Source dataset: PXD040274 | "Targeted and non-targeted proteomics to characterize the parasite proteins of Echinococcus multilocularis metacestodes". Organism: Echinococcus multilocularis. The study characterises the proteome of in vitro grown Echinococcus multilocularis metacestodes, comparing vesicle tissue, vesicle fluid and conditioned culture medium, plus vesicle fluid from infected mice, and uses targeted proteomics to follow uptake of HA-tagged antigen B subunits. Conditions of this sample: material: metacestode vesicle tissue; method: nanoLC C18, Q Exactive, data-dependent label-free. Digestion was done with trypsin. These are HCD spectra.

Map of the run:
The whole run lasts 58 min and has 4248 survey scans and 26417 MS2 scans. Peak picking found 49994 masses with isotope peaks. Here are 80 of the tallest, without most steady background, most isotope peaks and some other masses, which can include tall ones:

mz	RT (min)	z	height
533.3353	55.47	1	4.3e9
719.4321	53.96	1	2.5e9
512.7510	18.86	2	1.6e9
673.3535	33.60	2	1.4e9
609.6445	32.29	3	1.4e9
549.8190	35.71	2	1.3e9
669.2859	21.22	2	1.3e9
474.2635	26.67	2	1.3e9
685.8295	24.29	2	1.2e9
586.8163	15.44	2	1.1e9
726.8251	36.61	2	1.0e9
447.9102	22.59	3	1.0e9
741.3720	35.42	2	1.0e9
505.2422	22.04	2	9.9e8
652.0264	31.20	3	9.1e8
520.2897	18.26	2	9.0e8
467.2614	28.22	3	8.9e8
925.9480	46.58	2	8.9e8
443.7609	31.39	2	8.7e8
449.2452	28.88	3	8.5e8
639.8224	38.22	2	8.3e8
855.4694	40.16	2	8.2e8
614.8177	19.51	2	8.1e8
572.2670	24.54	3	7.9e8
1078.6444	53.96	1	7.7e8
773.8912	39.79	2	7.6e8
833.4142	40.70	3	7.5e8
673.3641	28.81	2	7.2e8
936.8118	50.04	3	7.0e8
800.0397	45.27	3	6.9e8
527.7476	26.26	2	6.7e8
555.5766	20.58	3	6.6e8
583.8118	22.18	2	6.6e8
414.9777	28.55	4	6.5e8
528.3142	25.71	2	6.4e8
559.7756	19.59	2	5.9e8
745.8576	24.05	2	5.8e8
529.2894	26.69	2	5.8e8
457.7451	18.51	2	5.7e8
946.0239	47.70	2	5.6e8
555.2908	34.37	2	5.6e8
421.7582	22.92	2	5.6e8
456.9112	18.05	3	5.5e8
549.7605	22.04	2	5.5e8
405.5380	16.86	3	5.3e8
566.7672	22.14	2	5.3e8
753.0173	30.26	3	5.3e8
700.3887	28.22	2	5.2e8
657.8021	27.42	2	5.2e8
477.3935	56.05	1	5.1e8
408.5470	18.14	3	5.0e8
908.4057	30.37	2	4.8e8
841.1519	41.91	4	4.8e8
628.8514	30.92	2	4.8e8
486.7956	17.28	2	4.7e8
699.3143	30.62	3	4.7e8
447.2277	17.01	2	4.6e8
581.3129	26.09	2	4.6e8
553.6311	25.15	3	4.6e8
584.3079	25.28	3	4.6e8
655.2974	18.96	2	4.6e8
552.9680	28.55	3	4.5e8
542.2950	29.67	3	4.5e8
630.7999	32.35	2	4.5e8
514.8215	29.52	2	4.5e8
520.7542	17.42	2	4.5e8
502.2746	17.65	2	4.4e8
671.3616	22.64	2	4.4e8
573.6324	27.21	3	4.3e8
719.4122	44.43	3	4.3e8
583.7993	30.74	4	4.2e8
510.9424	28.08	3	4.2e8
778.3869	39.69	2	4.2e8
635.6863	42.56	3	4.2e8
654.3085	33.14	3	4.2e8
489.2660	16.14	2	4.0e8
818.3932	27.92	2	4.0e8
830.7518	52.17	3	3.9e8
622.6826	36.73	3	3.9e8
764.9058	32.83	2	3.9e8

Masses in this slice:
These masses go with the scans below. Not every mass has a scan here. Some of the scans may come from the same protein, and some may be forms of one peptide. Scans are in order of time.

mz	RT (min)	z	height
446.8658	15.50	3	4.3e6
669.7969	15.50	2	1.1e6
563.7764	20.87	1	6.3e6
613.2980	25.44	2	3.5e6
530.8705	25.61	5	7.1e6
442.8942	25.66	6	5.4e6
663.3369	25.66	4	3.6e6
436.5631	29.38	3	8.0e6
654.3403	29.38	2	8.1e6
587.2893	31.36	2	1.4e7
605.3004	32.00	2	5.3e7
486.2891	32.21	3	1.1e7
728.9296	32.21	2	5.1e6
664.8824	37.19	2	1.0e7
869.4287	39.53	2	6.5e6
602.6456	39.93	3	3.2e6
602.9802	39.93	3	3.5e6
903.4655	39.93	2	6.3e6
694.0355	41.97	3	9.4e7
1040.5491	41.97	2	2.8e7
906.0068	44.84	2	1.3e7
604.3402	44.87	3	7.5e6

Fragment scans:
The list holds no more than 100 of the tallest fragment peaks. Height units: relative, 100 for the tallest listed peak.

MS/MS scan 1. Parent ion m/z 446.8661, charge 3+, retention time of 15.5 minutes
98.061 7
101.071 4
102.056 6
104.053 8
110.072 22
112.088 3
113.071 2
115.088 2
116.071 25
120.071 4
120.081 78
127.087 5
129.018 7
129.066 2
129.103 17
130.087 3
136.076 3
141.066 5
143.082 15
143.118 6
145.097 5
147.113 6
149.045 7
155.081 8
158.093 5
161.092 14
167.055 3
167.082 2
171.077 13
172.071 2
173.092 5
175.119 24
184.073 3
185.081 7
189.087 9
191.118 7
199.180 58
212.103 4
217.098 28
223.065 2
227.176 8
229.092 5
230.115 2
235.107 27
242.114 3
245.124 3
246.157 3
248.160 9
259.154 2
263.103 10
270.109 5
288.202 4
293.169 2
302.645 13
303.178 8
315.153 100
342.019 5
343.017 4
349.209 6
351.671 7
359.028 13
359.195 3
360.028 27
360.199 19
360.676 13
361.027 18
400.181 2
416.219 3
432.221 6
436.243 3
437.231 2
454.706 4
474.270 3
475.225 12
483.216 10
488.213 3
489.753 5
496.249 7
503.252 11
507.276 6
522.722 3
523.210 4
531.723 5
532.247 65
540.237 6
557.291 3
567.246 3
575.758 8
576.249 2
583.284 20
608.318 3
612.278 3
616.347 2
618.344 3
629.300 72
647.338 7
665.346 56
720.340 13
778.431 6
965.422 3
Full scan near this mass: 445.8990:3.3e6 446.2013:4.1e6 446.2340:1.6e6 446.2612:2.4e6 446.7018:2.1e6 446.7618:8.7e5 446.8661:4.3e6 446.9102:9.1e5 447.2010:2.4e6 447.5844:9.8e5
Match: STANGGMHSSFSR
Confidence: 99%
Annotation:
mz,ion
104.053,M immonium
110.072,H immonium
112.088,R-NH3 immonium
120.081,F immonium
158.093,y1-NH3
161.092,a2
171.077,b2-H2O
175.119,y1
189.087,b2
229.092,internal NGG
242.114,b3-H2O
245.124,y2-NH3
351.671,y6-H2O^2
360.676,y6^2
454.706,y8^2
483.216,y9^2
488.213,b6
496.249,y4
531.723,y10-NH3^2
540.237,y10^2
567.246,y11-NH3^2
575.758,y11^2
583.284,y5
720.340,y6
965.422,y9
Another precursor seems to contribute: FDPGDNAR [z=2] - y2 246.157, b2 263.103, y3 360.199, y4 475.225, y5 532.247, y6 629.300

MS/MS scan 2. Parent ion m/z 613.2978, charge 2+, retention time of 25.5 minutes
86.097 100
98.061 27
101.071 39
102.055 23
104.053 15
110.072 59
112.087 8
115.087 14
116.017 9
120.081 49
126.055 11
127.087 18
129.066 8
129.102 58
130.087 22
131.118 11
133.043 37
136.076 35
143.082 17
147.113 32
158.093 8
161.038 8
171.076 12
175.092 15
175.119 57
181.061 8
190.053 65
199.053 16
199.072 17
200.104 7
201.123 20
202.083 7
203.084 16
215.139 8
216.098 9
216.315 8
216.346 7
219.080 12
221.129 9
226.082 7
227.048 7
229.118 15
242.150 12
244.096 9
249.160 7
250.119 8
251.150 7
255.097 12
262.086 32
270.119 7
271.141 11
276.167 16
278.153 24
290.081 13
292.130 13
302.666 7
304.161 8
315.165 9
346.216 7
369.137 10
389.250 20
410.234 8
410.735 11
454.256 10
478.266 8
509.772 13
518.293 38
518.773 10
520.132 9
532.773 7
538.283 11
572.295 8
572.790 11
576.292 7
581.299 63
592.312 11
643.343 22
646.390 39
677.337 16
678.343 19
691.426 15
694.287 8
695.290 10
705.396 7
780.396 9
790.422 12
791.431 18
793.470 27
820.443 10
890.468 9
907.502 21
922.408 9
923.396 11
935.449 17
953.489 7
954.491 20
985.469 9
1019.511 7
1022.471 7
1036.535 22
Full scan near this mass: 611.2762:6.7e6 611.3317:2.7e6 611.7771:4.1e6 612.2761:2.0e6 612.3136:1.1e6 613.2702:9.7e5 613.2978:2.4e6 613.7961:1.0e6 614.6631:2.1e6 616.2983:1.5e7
Match: [+42.0106]-M[+15.9949]ENFKELTR
Confidence: 99%
Annotation:
mz,ion
86.097,L/I immonium
102.055,E immonium
104.053,M immonium
112.087,R-NH3 immonium
120.081,F immonium
158.093,y1-NH3
175.119,y1
190.053,b1
255.097,b2-CH4SO
276.167,y2
369.137,b3-CH4SO
389.250,y3
454.256,y7^2
509.772,y8-H2O^2
518.293,y4
518.773,y8^2
581.299,precursor-CH4SO^2
646.390,y5
793.470,y6
890.468,y7-NH3
907.502,y7
1019.511,y8-NH3
1036.535,y8
Another precursor seems to contribute: C[+57.0215]EDDINSIMK [z=2] - y1 147.113, y2 278.153, b2 290.081, y4 478.266, b4 520.132, y5 592.312, y6 705.396, y8 935.449

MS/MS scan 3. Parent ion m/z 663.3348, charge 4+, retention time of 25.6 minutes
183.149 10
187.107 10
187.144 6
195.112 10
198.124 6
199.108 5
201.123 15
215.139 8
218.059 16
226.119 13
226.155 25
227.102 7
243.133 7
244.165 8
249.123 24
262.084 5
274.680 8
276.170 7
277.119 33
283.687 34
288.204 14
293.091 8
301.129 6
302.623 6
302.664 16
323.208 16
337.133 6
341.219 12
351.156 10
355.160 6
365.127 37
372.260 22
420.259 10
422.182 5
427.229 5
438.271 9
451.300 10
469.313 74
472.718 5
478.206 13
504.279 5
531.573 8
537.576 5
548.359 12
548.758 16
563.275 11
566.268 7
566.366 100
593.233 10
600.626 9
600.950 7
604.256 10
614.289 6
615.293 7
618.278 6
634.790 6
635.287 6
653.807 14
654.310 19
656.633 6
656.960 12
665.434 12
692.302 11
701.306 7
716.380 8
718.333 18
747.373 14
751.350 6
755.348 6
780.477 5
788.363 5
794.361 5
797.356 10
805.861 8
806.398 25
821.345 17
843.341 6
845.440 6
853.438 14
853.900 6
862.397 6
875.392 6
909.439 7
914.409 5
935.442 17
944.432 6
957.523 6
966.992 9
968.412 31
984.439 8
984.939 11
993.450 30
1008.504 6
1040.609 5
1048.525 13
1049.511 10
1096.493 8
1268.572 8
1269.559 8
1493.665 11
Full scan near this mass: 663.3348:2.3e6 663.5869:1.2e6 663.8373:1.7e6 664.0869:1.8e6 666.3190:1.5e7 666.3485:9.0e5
Match: C[+57.0215]GFKPQPEQYHHTLFDVPPPKK
Confidence: 99%
Annotation:
mz,ion
218.059,b2
283.687,y5^2
323.208,internal PPK
337.133,a3
351.156,b6-NH3^2
355.160,internal QPE
365.127,b3
372.260,y3
420.259,internal PPPK
451.300,y4-H2O
469.313,y4
472.718,b8^2
537.576,b13^3
566.366,y5
618.278,b10^2
665.434,y6
701.306,b6-NH3
718.333,b6
805.861,b13^2
845.440,y14-NH3^2
862.397,b14^2
944.432,b8
966.992,y16^2
984.439,b16-H2O^2
984.939,b16-NH3^2
993.450,b16^2
1040.609,y9

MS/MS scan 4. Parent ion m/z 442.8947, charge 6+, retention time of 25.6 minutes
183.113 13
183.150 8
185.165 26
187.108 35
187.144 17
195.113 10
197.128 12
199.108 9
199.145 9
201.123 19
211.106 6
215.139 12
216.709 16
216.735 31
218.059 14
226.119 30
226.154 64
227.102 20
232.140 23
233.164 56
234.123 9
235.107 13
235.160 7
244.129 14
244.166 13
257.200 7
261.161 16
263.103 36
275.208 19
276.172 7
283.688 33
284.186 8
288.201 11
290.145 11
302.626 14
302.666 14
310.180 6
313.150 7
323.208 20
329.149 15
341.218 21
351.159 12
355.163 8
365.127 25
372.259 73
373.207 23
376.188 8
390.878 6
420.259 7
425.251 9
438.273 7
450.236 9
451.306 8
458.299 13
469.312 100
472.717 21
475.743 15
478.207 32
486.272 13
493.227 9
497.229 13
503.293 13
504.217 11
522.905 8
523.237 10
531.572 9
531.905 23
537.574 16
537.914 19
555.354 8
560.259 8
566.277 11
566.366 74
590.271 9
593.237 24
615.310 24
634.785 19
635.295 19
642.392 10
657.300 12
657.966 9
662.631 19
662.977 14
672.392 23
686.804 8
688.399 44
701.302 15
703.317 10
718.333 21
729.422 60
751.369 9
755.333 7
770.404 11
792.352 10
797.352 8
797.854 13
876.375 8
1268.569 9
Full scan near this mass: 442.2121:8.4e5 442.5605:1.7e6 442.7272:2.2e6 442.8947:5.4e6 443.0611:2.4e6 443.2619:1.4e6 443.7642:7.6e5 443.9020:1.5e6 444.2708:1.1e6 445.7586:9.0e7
Match: C[+57.0215]GFKPQPEQYHHTLFDVPPPKK via the M+2 peak
Confidence: 99%
Annotation:
mz,ion
218.059,b2
235.160,y4^2
275.208,y2
283.688,y5^2
323.208,internal PPK
351.159,b6-NH3^2
355.163,internal QPE
365.127,b3
372.259,y3
376.188,internal LFD
420.259,internal PPPK
469.312,y4
472.717,b8^2
493.227,b4
537.574,b13^3
537.914,b13^3+i
566.366,y5
590.271,b5
662.631,b16^3
686.804,b11^2
701.302,b6-NH3
718.333,b6
755.333,b12^2
797.352,b13-NH3^2
797.854,b13-NH3^2+i

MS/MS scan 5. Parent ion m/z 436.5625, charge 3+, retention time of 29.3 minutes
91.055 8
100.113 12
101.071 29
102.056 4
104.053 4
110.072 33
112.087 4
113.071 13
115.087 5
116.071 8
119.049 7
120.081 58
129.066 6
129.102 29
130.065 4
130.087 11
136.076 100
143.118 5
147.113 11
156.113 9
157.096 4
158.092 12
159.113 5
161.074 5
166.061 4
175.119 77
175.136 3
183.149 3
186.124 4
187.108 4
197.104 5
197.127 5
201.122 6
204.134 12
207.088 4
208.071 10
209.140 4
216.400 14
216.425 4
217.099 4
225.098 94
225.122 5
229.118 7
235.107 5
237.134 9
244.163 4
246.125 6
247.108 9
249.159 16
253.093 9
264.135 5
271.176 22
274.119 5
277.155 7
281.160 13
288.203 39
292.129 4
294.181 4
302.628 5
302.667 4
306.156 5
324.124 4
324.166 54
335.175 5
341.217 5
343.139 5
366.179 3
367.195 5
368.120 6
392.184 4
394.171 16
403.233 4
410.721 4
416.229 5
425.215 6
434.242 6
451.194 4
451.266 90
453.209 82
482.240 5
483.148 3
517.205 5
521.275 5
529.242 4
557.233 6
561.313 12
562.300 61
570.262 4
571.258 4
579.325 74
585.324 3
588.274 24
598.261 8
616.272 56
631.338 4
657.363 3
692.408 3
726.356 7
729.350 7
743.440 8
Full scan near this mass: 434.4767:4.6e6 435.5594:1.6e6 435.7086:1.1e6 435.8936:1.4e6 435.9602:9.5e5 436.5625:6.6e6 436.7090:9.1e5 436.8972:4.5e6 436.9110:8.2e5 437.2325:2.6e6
Match: SHVEYLQYLR
Confidence: 99%
Annotation:
mz,ion
101.071,Q immonium
102.056,E immonium
110.072,H immonium
112.087,R-NH3 immonium
136.076,Y immonium
158.092,y1-NH3
175.119,y1
197.104,a2
201.122,internal VE-CO
207.088,b2-H2O
209.140,internal HV-CO
225.098,b2
229.118,internal VE
237.134,internal HV
249.159,internal YL-CO
264.135,internal QY-CO
271.176,y2-NH3
277.155,internal YL
288.203,y2
292.129,internal QY
306.156,b3-H2O
324.166,b3
366.179,internal HVE
392.184,internal VEY
425.215,a4
434.242,y3-NH3
451.266,y3
453.209,b4
529.242,internal HVEY
561.313,y4-H2O
562.300,y4-NH3
579.325,y4
588.274,a5
598.261,b5-H2O
616.272,b5
692.408,y5
729.350,b6

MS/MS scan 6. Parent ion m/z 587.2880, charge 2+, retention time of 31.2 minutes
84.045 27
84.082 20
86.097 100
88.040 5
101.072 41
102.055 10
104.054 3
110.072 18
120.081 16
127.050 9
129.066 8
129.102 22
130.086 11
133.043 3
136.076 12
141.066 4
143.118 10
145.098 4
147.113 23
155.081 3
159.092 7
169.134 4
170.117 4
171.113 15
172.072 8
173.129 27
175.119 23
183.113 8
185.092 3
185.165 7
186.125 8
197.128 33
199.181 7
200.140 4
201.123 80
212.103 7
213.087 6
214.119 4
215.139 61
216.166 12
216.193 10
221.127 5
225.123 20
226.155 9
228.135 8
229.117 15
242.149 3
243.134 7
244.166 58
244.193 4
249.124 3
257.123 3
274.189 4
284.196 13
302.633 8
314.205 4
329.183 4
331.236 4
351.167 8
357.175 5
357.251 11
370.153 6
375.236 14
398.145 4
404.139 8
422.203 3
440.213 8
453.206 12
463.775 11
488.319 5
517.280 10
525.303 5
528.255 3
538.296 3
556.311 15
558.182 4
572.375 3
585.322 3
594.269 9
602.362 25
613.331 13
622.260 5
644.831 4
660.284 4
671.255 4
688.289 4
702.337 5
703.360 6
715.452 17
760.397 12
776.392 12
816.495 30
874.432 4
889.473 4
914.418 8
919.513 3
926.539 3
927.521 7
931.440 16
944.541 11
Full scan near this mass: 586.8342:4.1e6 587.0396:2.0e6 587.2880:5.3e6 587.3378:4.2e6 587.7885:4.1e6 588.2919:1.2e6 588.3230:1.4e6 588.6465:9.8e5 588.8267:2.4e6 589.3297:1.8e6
Match: ELGNGWC[+57.0215]LPK
Confidence: 99%
Annotation:
mz,ion
84.045,E-H2O immonium
84.082,K-NH3 immonium
86.097,L/I immonium
102.055,a1
129.102,y1-H2O
130.086,y1-NH3
133.043,C(cam) immonium
147.113,y1
159.092,W immonium
215.139,a2
225.123,b2-H2O
226.155,y2-H2O
243.134,b2
244.166,y2
357.251,y3
404.139,internal GWC[+57.0215]
453.206,b5-H2O
517.280,y4
703.360,y5
874.432,y7
914.418,y8-NH3
931.440,y8

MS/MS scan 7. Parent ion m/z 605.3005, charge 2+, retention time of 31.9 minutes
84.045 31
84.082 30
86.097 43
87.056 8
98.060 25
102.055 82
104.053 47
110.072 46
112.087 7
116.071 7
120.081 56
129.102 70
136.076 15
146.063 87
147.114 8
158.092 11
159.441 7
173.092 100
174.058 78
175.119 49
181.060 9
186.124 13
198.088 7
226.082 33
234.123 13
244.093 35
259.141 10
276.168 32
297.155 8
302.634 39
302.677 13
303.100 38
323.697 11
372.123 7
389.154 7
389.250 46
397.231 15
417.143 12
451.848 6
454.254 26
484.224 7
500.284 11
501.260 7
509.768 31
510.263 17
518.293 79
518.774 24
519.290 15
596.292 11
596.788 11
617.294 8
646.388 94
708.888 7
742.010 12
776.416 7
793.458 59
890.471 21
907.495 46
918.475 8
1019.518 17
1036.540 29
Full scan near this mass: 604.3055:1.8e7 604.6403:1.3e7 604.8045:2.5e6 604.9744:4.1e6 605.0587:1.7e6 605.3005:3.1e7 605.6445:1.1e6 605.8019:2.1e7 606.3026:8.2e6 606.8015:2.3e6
Compared with scan 2, the neutral mass is about 15.99 Da lighter. Shared peaks include scan 2's y3, y4, y5, y6, y7, y7^2, y8 and y8^2. Shifted by that mass: that scan's b1 to 174.058.
Match: [+42.0106]-MENFKELTR
Confidence: 99%
Annotation:
mz,ion
84.045,E-H2O immonium
84.082,K-NH3 immonium
86.097,L/I immonium
87.056,N immonium
102.055,E immonium
104.053,M immonium
112.087,R-NH3 immonium
120.081,F immonium
146.063,a1
158.092,y1-NH3
174.058,b1
175.119,y1
226.082,internal EN-H2O
244.093,internal EN
259.141,y2-NH3
276.168,y2
303.100,b2
323.697,y5^2
389.250,y3
397.231,y6^2
417.143,b3
454.254,y7^2
500.284,y4-H2O
509.768,y8-H2O^2
510.263,y8-NH3^2
518.293,y4
518.774,y8^2
596.292,precursor-H2O^2
596.788,precursor-NH3^2
646.388,y5
793.458,y6
890.471,y7-NH3
907.495,y7
1019.518,y8-NH3
1036.540,y8

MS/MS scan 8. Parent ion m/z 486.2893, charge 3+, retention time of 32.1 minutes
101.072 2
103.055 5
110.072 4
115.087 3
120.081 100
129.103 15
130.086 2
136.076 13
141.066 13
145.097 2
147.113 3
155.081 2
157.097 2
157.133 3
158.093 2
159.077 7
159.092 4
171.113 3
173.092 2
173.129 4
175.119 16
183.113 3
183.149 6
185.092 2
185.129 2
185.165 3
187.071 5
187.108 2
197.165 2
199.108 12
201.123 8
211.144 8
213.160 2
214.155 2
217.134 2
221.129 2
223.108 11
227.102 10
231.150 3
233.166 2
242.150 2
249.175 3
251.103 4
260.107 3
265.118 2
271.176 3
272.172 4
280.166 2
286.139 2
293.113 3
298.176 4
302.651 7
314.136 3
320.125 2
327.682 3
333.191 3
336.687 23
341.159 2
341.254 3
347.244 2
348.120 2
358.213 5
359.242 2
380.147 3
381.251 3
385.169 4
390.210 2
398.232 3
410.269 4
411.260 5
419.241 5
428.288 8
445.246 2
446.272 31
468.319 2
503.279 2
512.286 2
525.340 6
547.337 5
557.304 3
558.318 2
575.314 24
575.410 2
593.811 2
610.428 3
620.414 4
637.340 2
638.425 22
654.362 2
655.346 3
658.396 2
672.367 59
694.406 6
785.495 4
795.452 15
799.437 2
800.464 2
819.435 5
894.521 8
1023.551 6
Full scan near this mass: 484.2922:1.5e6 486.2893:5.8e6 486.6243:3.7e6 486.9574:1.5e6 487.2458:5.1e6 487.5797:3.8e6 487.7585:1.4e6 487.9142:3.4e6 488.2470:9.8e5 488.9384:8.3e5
Match: KVISPLFPESAIR
Confidence: 99%
Annotation:
mz,ion
120.081,F immonium
141.066,internal SA-H2O
157.097,internal SP-CO
157.133,internal AI-CO
158.093,y1-NH3
159.077,internal SA
173.129,internal IS-CO
175.119,y1
183.113,internal IS-H2O
185.092,internal SP
185.129,internal AI
185.165,internal VI-CO
199.108,internal PE-CO
201.123,internal IS
211.144,b2-NH3
213.160,internal VI
227.102,internal PE
271.176,y2-NH3
280.166,internal ISP-H2O
298.176,internal ISP
314.136,internal PES
327.682,y6-H2O^2
336.687,y6^2
341.254,b3
358.213,internal PLF
359.242,y3
385.169,internal PESA
411.260,b4-NH3
428.288,b4
445.246,internal SPLF
446.272,y4
525.340,b5
557.304,y5-H2O
575.314,y5
610.428,a6
620.414,b6-H2O
638.425,b6
654.362,y6-H2O
655.346,y6-NH3
672.367,y6
785.495,b7
819.435,y7

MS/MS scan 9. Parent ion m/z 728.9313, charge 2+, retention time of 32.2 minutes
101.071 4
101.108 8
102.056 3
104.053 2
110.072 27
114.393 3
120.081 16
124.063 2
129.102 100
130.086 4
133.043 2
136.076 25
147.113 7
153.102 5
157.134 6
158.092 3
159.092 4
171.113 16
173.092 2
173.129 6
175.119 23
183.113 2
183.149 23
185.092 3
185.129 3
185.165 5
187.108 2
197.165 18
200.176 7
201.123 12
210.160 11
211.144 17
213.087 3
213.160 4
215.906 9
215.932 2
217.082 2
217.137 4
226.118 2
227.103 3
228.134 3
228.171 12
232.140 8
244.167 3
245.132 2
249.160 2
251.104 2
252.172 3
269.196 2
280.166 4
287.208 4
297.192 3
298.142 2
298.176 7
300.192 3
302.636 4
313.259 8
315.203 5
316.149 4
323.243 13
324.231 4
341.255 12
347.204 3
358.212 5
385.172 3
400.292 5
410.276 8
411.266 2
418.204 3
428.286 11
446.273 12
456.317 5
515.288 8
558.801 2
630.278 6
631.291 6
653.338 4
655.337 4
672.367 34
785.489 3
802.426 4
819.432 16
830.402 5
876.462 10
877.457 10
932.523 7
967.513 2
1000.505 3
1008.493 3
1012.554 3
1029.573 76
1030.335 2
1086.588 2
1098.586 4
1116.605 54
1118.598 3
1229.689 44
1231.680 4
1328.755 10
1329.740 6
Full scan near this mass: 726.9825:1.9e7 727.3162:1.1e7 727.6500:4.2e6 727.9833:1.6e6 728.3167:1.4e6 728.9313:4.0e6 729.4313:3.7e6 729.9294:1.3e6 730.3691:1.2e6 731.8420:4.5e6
The same neutral mass as scan 8, at another charge and at about the same time. Recurring here: scan 8's b3, b4, b7, y1, y4, y6 and y7.
Match: KVISPLFPESAIR
Confidence: 99%
Annotation:
mz,ion
101.108,a1
102.056,E immonium
120.081,F immonium
157.134,internal AI-CO
158.092,y1-NH3
173.129,internal IS-CO
175.119,y1
183.113,internal IS-H2O
185.092,internal SP
185.129,internal AI
185.165,internal VI-CO
200.176,a2
201.123,internal IS
210.160,b2-H2O
211.144,b2-NH3
213.160,internal VI
217.082,internal ES
227.103,internal PE
228.171,b2
280.166,internal ISP-H2O
298.176,internal ISP
300.192,internal VIS
313.259,a3
323.243,b3-H2O
324.231,b3-NH3
341.255,b3
358.212,internal PLF
385.172,internal PESA
400.292,a4
410.276,b4-H2O
428.286,b4
446.273,y4
515.288,y9^2
558.801,y10^2
655.337,y6-NH3
672.367,y6
785.489,b7
819.432,y7
932.523,y8
1012.554,y9-NH3
1029.573,y9
1098.586,y10-H2O
1116.605,y10
1229.689,y11
1328.755,y12

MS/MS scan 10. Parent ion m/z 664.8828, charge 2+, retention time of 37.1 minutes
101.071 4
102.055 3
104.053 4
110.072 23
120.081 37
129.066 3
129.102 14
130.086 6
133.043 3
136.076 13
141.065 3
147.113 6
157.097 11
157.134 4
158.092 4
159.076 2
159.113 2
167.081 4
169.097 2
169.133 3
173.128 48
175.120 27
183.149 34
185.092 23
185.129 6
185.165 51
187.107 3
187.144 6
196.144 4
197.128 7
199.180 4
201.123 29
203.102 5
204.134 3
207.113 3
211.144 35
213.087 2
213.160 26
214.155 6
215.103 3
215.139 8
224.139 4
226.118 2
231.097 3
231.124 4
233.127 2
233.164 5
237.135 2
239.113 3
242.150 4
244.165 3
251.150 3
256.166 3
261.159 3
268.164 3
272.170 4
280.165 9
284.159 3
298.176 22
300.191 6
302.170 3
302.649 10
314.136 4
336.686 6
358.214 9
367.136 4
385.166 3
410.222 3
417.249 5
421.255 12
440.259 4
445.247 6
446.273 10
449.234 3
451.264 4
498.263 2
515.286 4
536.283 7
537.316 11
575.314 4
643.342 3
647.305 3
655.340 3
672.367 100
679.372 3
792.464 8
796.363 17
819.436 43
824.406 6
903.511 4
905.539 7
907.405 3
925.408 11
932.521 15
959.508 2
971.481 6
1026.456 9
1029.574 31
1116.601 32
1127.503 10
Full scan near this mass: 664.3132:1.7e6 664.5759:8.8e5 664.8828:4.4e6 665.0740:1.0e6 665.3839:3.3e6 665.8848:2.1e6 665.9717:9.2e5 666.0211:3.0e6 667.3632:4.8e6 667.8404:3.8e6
Against scan 8, the neutral mass is about 128.10 Da lighter. The peaks in common include scan 8's y1, y4, y5, y6, y6^2 and y7. Moved by the same mass: scan 8's b3 to 213.160 (b2 here), b4 to 300.191 (b3 here).
Match: VISPLFPESAIR
Confidence: 99%
Annotation:
mz,ion
102.055,E immonium
120.081,F immonium
158.092,y1-NH3
175.120,y1
185.165,a2
213.160,b2
280.165,internal ISP-H2O
298.176,internal ISP
300.191,b3
314.136,internal PES
336.686,y6^2
358.214,internal PLF
410.222,y7^2
445.247,internal SPLF
446.273,y4
515.286,y9^2
575.314,y5
655.340,y6-NH3
672.367,y6
819.436,y7
932.521,y8
1029.574,y9
1116.601,y10

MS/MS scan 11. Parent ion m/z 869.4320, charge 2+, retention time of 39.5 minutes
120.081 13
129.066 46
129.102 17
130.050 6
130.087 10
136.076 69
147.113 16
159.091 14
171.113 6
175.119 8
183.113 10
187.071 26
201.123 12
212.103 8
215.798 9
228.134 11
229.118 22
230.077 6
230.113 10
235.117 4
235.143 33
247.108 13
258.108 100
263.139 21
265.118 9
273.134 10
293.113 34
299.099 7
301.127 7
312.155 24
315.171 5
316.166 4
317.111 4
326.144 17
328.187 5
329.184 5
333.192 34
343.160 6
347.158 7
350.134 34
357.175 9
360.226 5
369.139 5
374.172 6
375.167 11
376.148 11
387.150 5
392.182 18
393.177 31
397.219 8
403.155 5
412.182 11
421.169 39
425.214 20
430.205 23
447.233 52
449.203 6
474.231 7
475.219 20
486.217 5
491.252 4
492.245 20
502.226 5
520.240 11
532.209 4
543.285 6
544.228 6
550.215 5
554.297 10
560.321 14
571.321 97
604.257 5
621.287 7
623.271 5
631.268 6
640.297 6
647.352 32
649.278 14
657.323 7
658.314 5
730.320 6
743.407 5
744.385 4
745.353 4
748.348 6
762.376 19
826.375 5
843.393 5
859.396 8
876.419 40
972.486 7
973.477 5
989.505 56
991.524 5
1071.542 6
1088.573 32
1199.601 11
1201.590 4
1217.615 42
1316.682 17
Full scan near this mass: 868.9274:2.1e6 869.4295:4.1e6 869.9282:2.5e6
Match: AGEYVEVLNDSLNWK via the M+1 peak
Confidence: 99%
Annotation:
mz,ion
129.066,b2
129.102,y1-H2O
130.087,y1-NH3
136.076,Y immonium
147.113,y1
159.091,W immonium
183.113,internal SL-H2O
187.071,internal GE
201.123,internal SL
228.134,internal LN
229.118,internal VE
230.077,internal ND
230.113,a3
235.143,internal YV-CO
258.108,b3
263.139,internal YV
265.118,internal EY-CO
273.134,internal NW-CO
293.113,internal EY
299.099,internal NDS-H2O
301.127,internal NW
316.166,y2-NH3
317.111,internal NDS
328.187,internal VEV
333.192,y2
343.160,internal LND
350.134,internal GEY
374.172,internal EYV-H2O
392.182,internal EYV
393.177,a4
421.169,b4
430.205,y3-NH3
447.233,y3
449.203,internal GEYV
491.252,internal YVEV
492.245,a5
502.226,b5-H2O
520.240,b5
560.321,y4
621.287,a6
631.268,b6-H2O
647.352,y5
649.278,b6
745.353,y6-NH3
748.348,b7
762.376,y6
859.396,y7-NH3
876.419,y7
972.486,y8-NH3
989.505,y8
1071.542,y9-NH3
1088.573,y9
1199.601,y10-H2O
1217.615,y10
1316.682,y11

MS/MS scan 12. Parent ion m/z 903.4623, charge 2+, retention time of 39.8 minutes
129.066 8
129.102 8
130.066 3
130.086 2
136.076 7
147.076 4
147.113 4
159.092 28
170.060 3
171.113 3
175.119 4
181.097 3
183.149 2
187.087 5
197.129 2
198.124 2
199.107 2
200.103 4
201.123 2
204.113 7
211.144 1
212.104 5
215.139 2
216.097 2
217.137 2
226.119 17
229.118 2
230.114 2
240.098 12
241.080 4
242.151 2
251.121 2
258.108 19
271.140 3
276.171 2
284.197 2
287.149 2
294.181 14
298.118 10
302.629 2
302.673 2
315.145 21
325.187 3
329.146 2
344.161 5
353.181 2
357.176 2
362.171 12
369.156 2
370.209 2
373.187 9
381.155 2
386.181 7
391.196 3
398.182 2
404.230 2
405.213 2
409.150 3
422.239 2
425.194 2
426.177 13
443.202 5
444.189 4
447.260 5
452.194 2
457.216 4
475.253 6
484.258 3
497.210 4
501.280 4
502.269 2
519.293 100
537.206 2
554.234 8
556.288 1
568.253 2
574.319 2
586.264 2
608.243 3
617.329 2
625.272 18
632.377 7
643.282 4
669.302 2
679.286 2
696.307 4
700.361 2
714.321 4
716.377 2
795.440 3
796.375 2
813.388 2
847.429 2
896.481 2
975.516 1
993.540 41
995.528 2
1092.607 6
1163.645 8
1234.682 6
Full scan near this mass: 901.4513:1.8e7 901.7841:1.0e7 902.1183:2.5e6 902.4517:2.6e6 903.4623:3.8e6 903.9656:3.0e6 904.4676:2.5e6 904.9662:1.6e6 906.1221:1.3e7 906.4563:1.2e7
Match: EQWQAAVPTYIPQFK
Confidence: 99%
Annotation:
mz,ion
129.102,y1-H2O
130.086,y1-NH3
136.076,Y immonium
147.113,y1
159.092,W immonium
171.113,internal AV
181.097,internal PT-H2O
183.149,internal IP-CO
197.129,internal VP
198.124,internal PQ-CO
199.107,internal PT
200.103,internal QA
211.144,internal IP
226.119,internal PQ
230.114,a2
240.098,b2-H2O
241.080,b2-NH3
242.151,internal AAV
258.108,b2
271.140,internal QAA
276.171,y2-H2O
287.149,internal QW-CO
294.181,y2
315.145,internal QW
344.161,internal PTY-H2O
362.171,internal PTY
370.209,internal QAAV
373.187,internal PQF
386.181,internal WQA
404.230,y3-H2O
405.213,y3-NH3
422.239,y3
426.177,b3-H2O
443.202,internal QWQ
444.189,b3
457.216,internal WQAA
475.253,internal PTYI
501.280,y4-H2O
502.269,y4-NH3
519.293,y4
554.234,b4-H2O
625.272,b5-H2O
632.377,y5
643.282,b5
696.307,b6-H2O
700.361,internal PTYIPQ
714.321,b6
795.440,y6
813.388,b7
896.481,y7
993.540,y8
1092.607,y9
1163.645,y10
1234.682,y11

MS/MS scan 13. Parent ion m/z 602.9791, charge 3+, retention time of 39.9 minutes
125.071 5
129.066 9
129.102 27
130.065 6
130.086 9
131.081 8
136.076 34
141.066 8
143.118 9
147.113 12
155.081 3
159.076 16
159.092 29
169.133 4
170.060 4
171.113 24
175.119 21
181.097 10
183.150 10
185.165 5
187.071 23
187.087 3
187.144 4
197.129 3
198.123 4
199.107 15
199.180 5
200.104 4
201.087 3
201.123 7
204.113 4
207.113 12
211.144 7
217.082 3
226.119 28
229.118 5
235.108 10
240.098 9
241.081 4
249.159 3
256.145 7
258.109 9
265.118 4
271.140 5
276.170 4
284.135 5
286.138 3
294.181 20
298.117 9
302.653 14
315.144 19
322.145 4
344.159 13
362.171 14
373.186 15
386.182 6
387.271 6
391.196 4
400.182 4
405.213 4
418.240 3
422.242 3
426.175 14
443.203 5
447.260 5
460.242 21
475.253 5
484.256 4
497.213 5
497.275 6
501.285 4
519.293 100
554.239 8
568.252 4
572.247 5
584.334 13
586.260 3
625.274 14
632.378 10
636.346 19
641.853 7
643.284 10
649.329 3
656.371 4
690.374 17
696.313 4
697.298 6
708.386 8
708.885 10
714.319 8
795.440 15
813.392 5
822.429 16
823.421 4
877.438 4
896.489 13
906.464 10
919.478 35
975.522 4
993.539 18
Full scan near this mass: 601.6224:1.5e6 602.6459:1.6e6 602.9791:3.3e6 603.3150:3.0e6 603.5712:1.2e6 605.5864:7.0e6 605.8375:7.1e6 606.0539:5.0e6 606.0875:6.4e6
Match: EQWQAAVPTYIPQFK via the M+1 peak
Confidence: 99%
Annotation:
mz,ion
129.102,y1-H2O
130.086,y1-NH3
136.076,Y immonium
147.113,y1
159.092,W immonium
240.098,b2-H2O
241.081,b2-NH3
258.109,b2
271.140,internal QAA
276.170,y2-H2O
294.181,y2
344.159,internal PTY-H2O
362.171,internal PTY
373.186,internal PQF
386.182,internal WQA
405.213,y3-NH3
422.242,y3
426.175,b3-H2O
443.203,internal QWQ
475.253,internal PTYI
497.275,y8^2
501.285,y4-H2O
519.293,y4
554.239,b4-H2O
572.247,b4
625.274,b5-H2O
632.378,y5
643.284,b5
696.313,b6-H2O
697.298,b6-NH3
714.319,b6
795.440,y6
813.392,b7
896.489,y7
975.522,y8-H2O
993.539,y8

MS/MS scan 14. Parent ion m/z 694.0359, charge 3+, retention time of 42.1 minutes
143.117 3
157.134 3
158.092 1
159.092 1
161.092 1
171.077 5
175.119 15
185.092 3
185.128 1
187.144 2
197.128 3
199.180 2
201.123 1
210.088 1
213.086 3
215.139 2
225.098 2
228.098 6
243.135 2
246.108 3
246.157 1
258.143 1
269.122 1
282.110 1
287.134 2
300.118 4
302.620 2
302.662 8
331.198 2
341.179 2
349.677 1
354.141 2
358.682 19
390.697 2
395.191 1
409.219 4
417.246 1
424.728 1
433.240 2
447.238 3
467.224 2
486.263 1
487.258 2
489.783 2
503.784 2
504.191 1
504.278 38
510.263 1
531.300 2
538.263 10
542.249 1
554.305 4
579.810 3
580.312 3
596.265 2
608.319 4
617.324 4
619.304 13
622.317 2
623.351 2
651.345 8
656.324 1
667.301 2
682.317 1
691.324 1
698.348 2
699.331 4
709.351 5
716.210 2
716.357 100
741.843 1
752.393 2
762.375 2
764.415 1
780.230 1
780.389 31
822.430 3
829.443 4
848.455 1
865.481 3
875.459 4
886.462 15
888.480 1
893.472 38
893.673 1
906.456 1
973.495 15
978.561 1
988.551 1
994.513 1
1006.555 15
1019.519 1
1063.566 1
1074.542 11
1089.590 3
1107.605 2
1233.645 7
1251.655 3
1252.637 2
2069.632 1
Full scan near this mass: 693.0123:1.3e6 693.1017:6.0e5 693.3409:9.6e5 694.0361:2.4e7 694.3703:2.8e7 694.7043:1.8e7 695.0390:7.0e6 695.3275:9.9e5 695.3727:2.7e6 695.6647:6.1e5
Match: ALSHELELLTSGIPDSLER
Confidence: 99%
Annotation:
mz,ion
157.134,a2
158.092,y1-NH3
175.119,y1
185.092,internal PD-CO
185.128,b2
187.144,internal LT-CO
197.128,internal LT-H2O
201.123,internal LS
213.086,internal PD
215.139,internal LT
225.098,internal SH
228.098,internal TSG-H2O
243.135,internal EL
246.108,internal TSG
258.143,internal SGI
282.110,internal PDS-H2O
287.134,y2-NH3
300.118,internal PDS
349.677,y6-H2O^2
354.141,internal SHE
358.682,y6^2
390.697,b7^2
409.219,b4
417.246,y3
447.238,b8^2
467.224,internal LSHE
486.263,y4-H2O
503.784,b9^2
504.278,y4
510.263,a5
538.263,b5
542.249,internal PDSLE
554.305,b10^2
617.324,b12-H2O^2
619.304,y5
623.351,a6
651.345,b6
698.348,y6-H2O
699.331,y6-NH3
716.357,y6
752.393,a7
762.375,b7-H2O
780.389,b7
829.443,y7
865.481,a8
875.459,b8-H2O
886.462,y8
893.472,b8
973.495,y9
978.561,a9
988.551,b9-H2O
1006.555,b9
1074.542,y10
1089.590,b10-H2O
1107.605,b10
1233.645,b12-H2O
1251.655,b12

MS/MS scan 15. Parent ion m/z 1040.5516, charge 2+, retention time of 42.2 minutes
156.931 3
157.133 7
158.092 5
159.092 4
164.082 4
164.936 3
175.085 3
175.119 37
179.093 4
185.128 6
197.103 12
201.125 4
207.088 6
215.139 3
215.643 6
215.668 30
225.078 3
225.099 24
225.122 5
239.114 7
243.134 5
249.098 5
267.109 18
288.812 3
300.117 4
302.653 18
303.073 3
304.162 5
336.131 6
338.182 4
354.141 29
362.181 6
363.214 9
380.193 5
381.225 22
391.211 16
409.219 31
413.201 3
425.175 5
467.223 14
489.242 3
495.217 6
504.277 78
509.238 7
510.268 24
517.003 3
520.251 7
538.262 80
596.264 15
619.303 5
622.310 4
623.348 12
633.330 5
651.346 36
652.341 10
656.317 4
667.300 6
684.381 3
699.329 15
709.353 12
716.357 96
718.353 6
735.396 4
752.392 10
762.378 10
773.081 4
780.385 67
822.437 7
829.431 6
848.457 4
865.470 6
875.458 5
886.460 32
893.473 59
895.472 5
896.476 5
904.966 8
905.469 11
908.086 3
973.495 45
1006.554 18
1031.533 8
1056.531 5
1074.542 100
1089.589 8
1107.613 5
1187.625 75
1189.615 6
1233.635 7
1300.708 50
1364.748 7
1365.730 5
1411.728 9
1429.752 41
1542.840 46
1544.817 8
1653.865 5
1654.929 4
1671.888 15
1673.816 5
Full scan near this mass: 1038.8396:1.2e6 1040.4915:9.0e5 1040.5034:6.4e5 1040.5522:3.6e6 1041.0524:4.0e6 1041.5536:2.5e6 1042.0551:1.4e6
Same neutral mass as scan 14, at another charge and at about the same time. Recurring here: scan 14's b10, y1, y4, y5, y6, y8, y9 and y10.
Match: ALSHELELLTSGIPDSLER
Confidence: 99%
Annotation:
mz,ion
157.133,a2
158.092,y1-NH3
175.119,y1
185.128,b2
197.103,internal SH-CO
201.125,internal LS
207.088,internal SH-H2O
215.139,internal LT
225.099,internal SH
225.122,internal EL-H2O
239.114,internal HE-CO
243.134,internal EL
249.098,internal HE-H2O
267.109,internal HE
300.117,internal PDS
304.162,y2
336.131,internal SHE-H2O
338.182,internal LSH
354.141,internal SHE
362.181,internal HEL-H2O
380.193,internal HEL
381.225,a4
391.211,b4-H2O
409.219,b4
413.201,internal IPDS
467.223,internal LSHE
504.277,y4
509.238,internal HELE
510.268,a5
520.251,b5-H2O
538.262,b5
619.303,y5
623.348,a6
633.330,b6-H2O
651.346,b6
699.329,y6-NH3
716.357,y6
752.392,a7
762.378,b7-H2O
780.385,b7
875.458,b8-H2O
886.460,y8
893.473,b8
904.966,y16^2
905.469,y16^2+i
973.495,y9
1006.554,b9
1056.531,y10-H2O
1074.542,y10
1089.589,b10-H2O
1107.613,b10
1187.625,y11
1300.708,y12
1364.748,b13
1429.752,y13
1542.840,y14
1653.865,y15-H2O
1671.888,y15

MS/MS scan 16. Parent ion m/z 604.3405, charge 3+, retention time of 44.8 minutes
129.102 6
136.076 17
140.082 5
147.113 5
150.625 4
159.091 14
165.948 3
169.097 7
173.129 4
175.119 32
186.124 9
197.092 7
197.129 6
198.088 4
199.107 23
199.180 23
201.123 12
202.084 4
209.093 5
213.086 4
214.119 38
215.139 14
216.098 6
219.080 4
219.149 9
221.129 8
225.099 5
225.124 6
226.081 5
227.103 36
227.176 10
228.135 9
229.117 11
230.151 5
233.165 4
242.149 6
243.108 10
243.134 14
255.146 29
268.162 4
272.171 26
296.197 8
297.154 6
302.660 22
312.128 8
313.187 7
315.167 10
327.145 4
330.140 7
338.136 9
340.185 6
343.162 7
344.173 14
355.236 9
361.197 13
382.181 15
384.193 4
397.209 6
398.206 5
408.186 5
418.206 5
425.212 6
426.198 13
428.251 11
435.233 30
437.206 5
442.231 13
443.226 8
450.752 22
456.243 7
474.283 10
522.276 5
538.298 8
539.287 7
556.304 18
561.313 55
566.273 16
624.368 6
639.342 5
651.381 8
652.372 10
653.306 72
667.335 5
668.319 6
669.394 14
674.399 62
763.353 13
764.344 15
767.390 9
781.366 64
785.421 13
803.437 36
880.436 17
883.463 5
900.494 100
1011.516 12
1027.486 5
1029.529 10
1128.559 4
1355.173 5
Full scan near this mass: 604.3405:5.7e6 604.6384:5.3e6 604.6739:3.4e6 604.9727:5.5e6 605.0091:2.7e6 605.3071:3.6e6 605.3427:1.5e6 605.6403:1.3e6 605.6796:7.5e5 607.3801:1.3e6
Match: LIQNSLIEPELSLWR
Confidence: 99%
Annotation:
mz,ion
159.091,W immonium
175.119,y1
199.180,a2
227.176,b2
297.154,internal NSL-H2O
312.128,internal QNS-H2O
315.167,internal NSL
330.140,internal QNS
340.185,internal IEP
344.173,y2-NH3
355.236,b3
361.197,y2
428.251,internal NSLI
442.231,y7-NH3^2
443.226,internal IQNS
450.752,y7^2
474.283,y3
538.298,b5-H2O
539.287,b5-NH3
556.304,b5
561.313,y4
651.381,b6-H2O
652.372,b6-NH3
669.394,b6
674.399,y5
785.421,y6-H2O
803.437,y6
883.463,y7-NH3
900.494,y7
1011.516,y8-H2O
1029.529,y8
Another precursor seems to contribute: VNVEIETFVQSMYPR [z=3] - b2 214.119, y2 272.171, b3 313.187, y3 435.233, y4 566.273, y5 653.306, y6 781.366, y7 880.436

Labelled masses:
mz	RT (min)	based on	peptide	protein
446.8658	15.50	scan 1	STANGGMHSSFSR	Epidermal growth factor receptor kinase (A0A087VYN4)
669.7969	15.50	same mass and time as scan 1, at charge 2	STANGGMHSSFSR	Epidermal growth factor receptor kinase (A0A087VYN4)
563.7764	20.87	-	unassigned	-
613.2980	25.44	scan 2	[+42.0106]-M[+15.9949]ENFKELTR	UTP--glucose-1-phosphate uridylyltransferase (A0A068Y7S5)
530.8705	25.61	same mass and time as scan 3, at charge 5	C[+57.0215]GFKPQPEQYHHTLFDVPPPKK	Epidermal growth factor receptor kinase (A0A087VYN4)
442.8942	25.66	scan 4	C[+57.0215]GFKPQPEQYHHTLFDVPPPKK via the M+2 peak	Epidermal growth factor receptor kinase (A0A087VYN4)
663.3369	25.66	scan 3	C[+57.0215]GFKPQPEQYHHTLFDVPPPKK	Epidermal growth factor receptor kinase (A0A087VYN4)
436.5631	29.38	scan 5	SHVEYLQYLR	Epidermal growth factor receptor kinase (A0A087VYN4)
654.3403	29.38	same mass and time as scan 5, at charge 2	SHVEYLQYLR	Epidermal growth factor receptor kinase (A0A087VYN4)
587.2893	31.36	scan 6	ELGNGWC[+57.0215]LPK	Epidermal growth factor receptor kinase (A0A087VYN4)
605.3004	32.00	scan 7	[+42.0106]-MENFKELTR	UTP--glucose-1-phosphate uridylyltransferase (A0A068Y7S5)
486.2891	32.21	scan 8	KVISPLFPESAIR	Epidermal growth factor receptor kinase (A0A087VYN4)
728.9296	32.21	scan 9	KVISPLFPESAIR	Epidermal growth factor receptor kinase (A0A087VYN4)
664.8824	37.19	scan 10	VISPLFPESAIR	Epidermal growth factor receptor kinase (A0A087VYN4)
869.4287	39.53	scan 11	AGEYVEVLNDSLNWK via the M+1 peak	Epidermal growth factor receptor kinase (A0A087VYN4)
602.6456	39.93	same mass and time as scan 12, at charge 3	EQWQAAVPTYIPQFK	Epidermal growth factor receptor kinase (A0A087VYN4)
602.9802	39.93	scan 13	EQWQAAVPTYIPQFK via the M+1 peak	Epidermal growth factor receptor kinase (A0A087VYN4)
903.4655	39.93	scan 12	EQWQAAVPTYIPQFK	Epidermal growth factor receptor kinase (A0A087VYN4)
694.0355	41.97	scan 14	ALSHELELLTSGIPDSLER	UTP--glucose-1-phosphate uridylyltransferase (A0A068Y7S5)
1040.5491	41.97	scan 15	ALSHELELLTSGIPDSLER	UTP--glucose-1-phosphate uridylyltransferase (A0A068Y7S5)
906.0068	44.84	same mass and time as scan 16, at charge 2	LIQNSLIEPELSLWR	Epidermal growth factor receptor kinase (A0A087VYN4)
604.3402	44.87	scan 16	LIQNSLIEPELSLWR	Epidermal growth factor receptor kinase (A0A087VYN4)

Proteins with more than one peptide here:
- Scans 1, 3, 4, 5, 6, 8, 9, 10, 11, 12, 13 and 16: 9 peptides of Epidermal growth factor receptor kinase (EmuJ_000099700, A0A087VYN4). These scans cover residues 372-459, 470-479 and 504-518 of its 540 residues.
- Scans 2, 7, 14 and 15: 2 peptides of UTP--glucose-1-phosphate uridylyltransferase (EmuJ_000843500, A0A068Y7S5). These scans cover residues 1-9 and 15-33 of its 507 residues.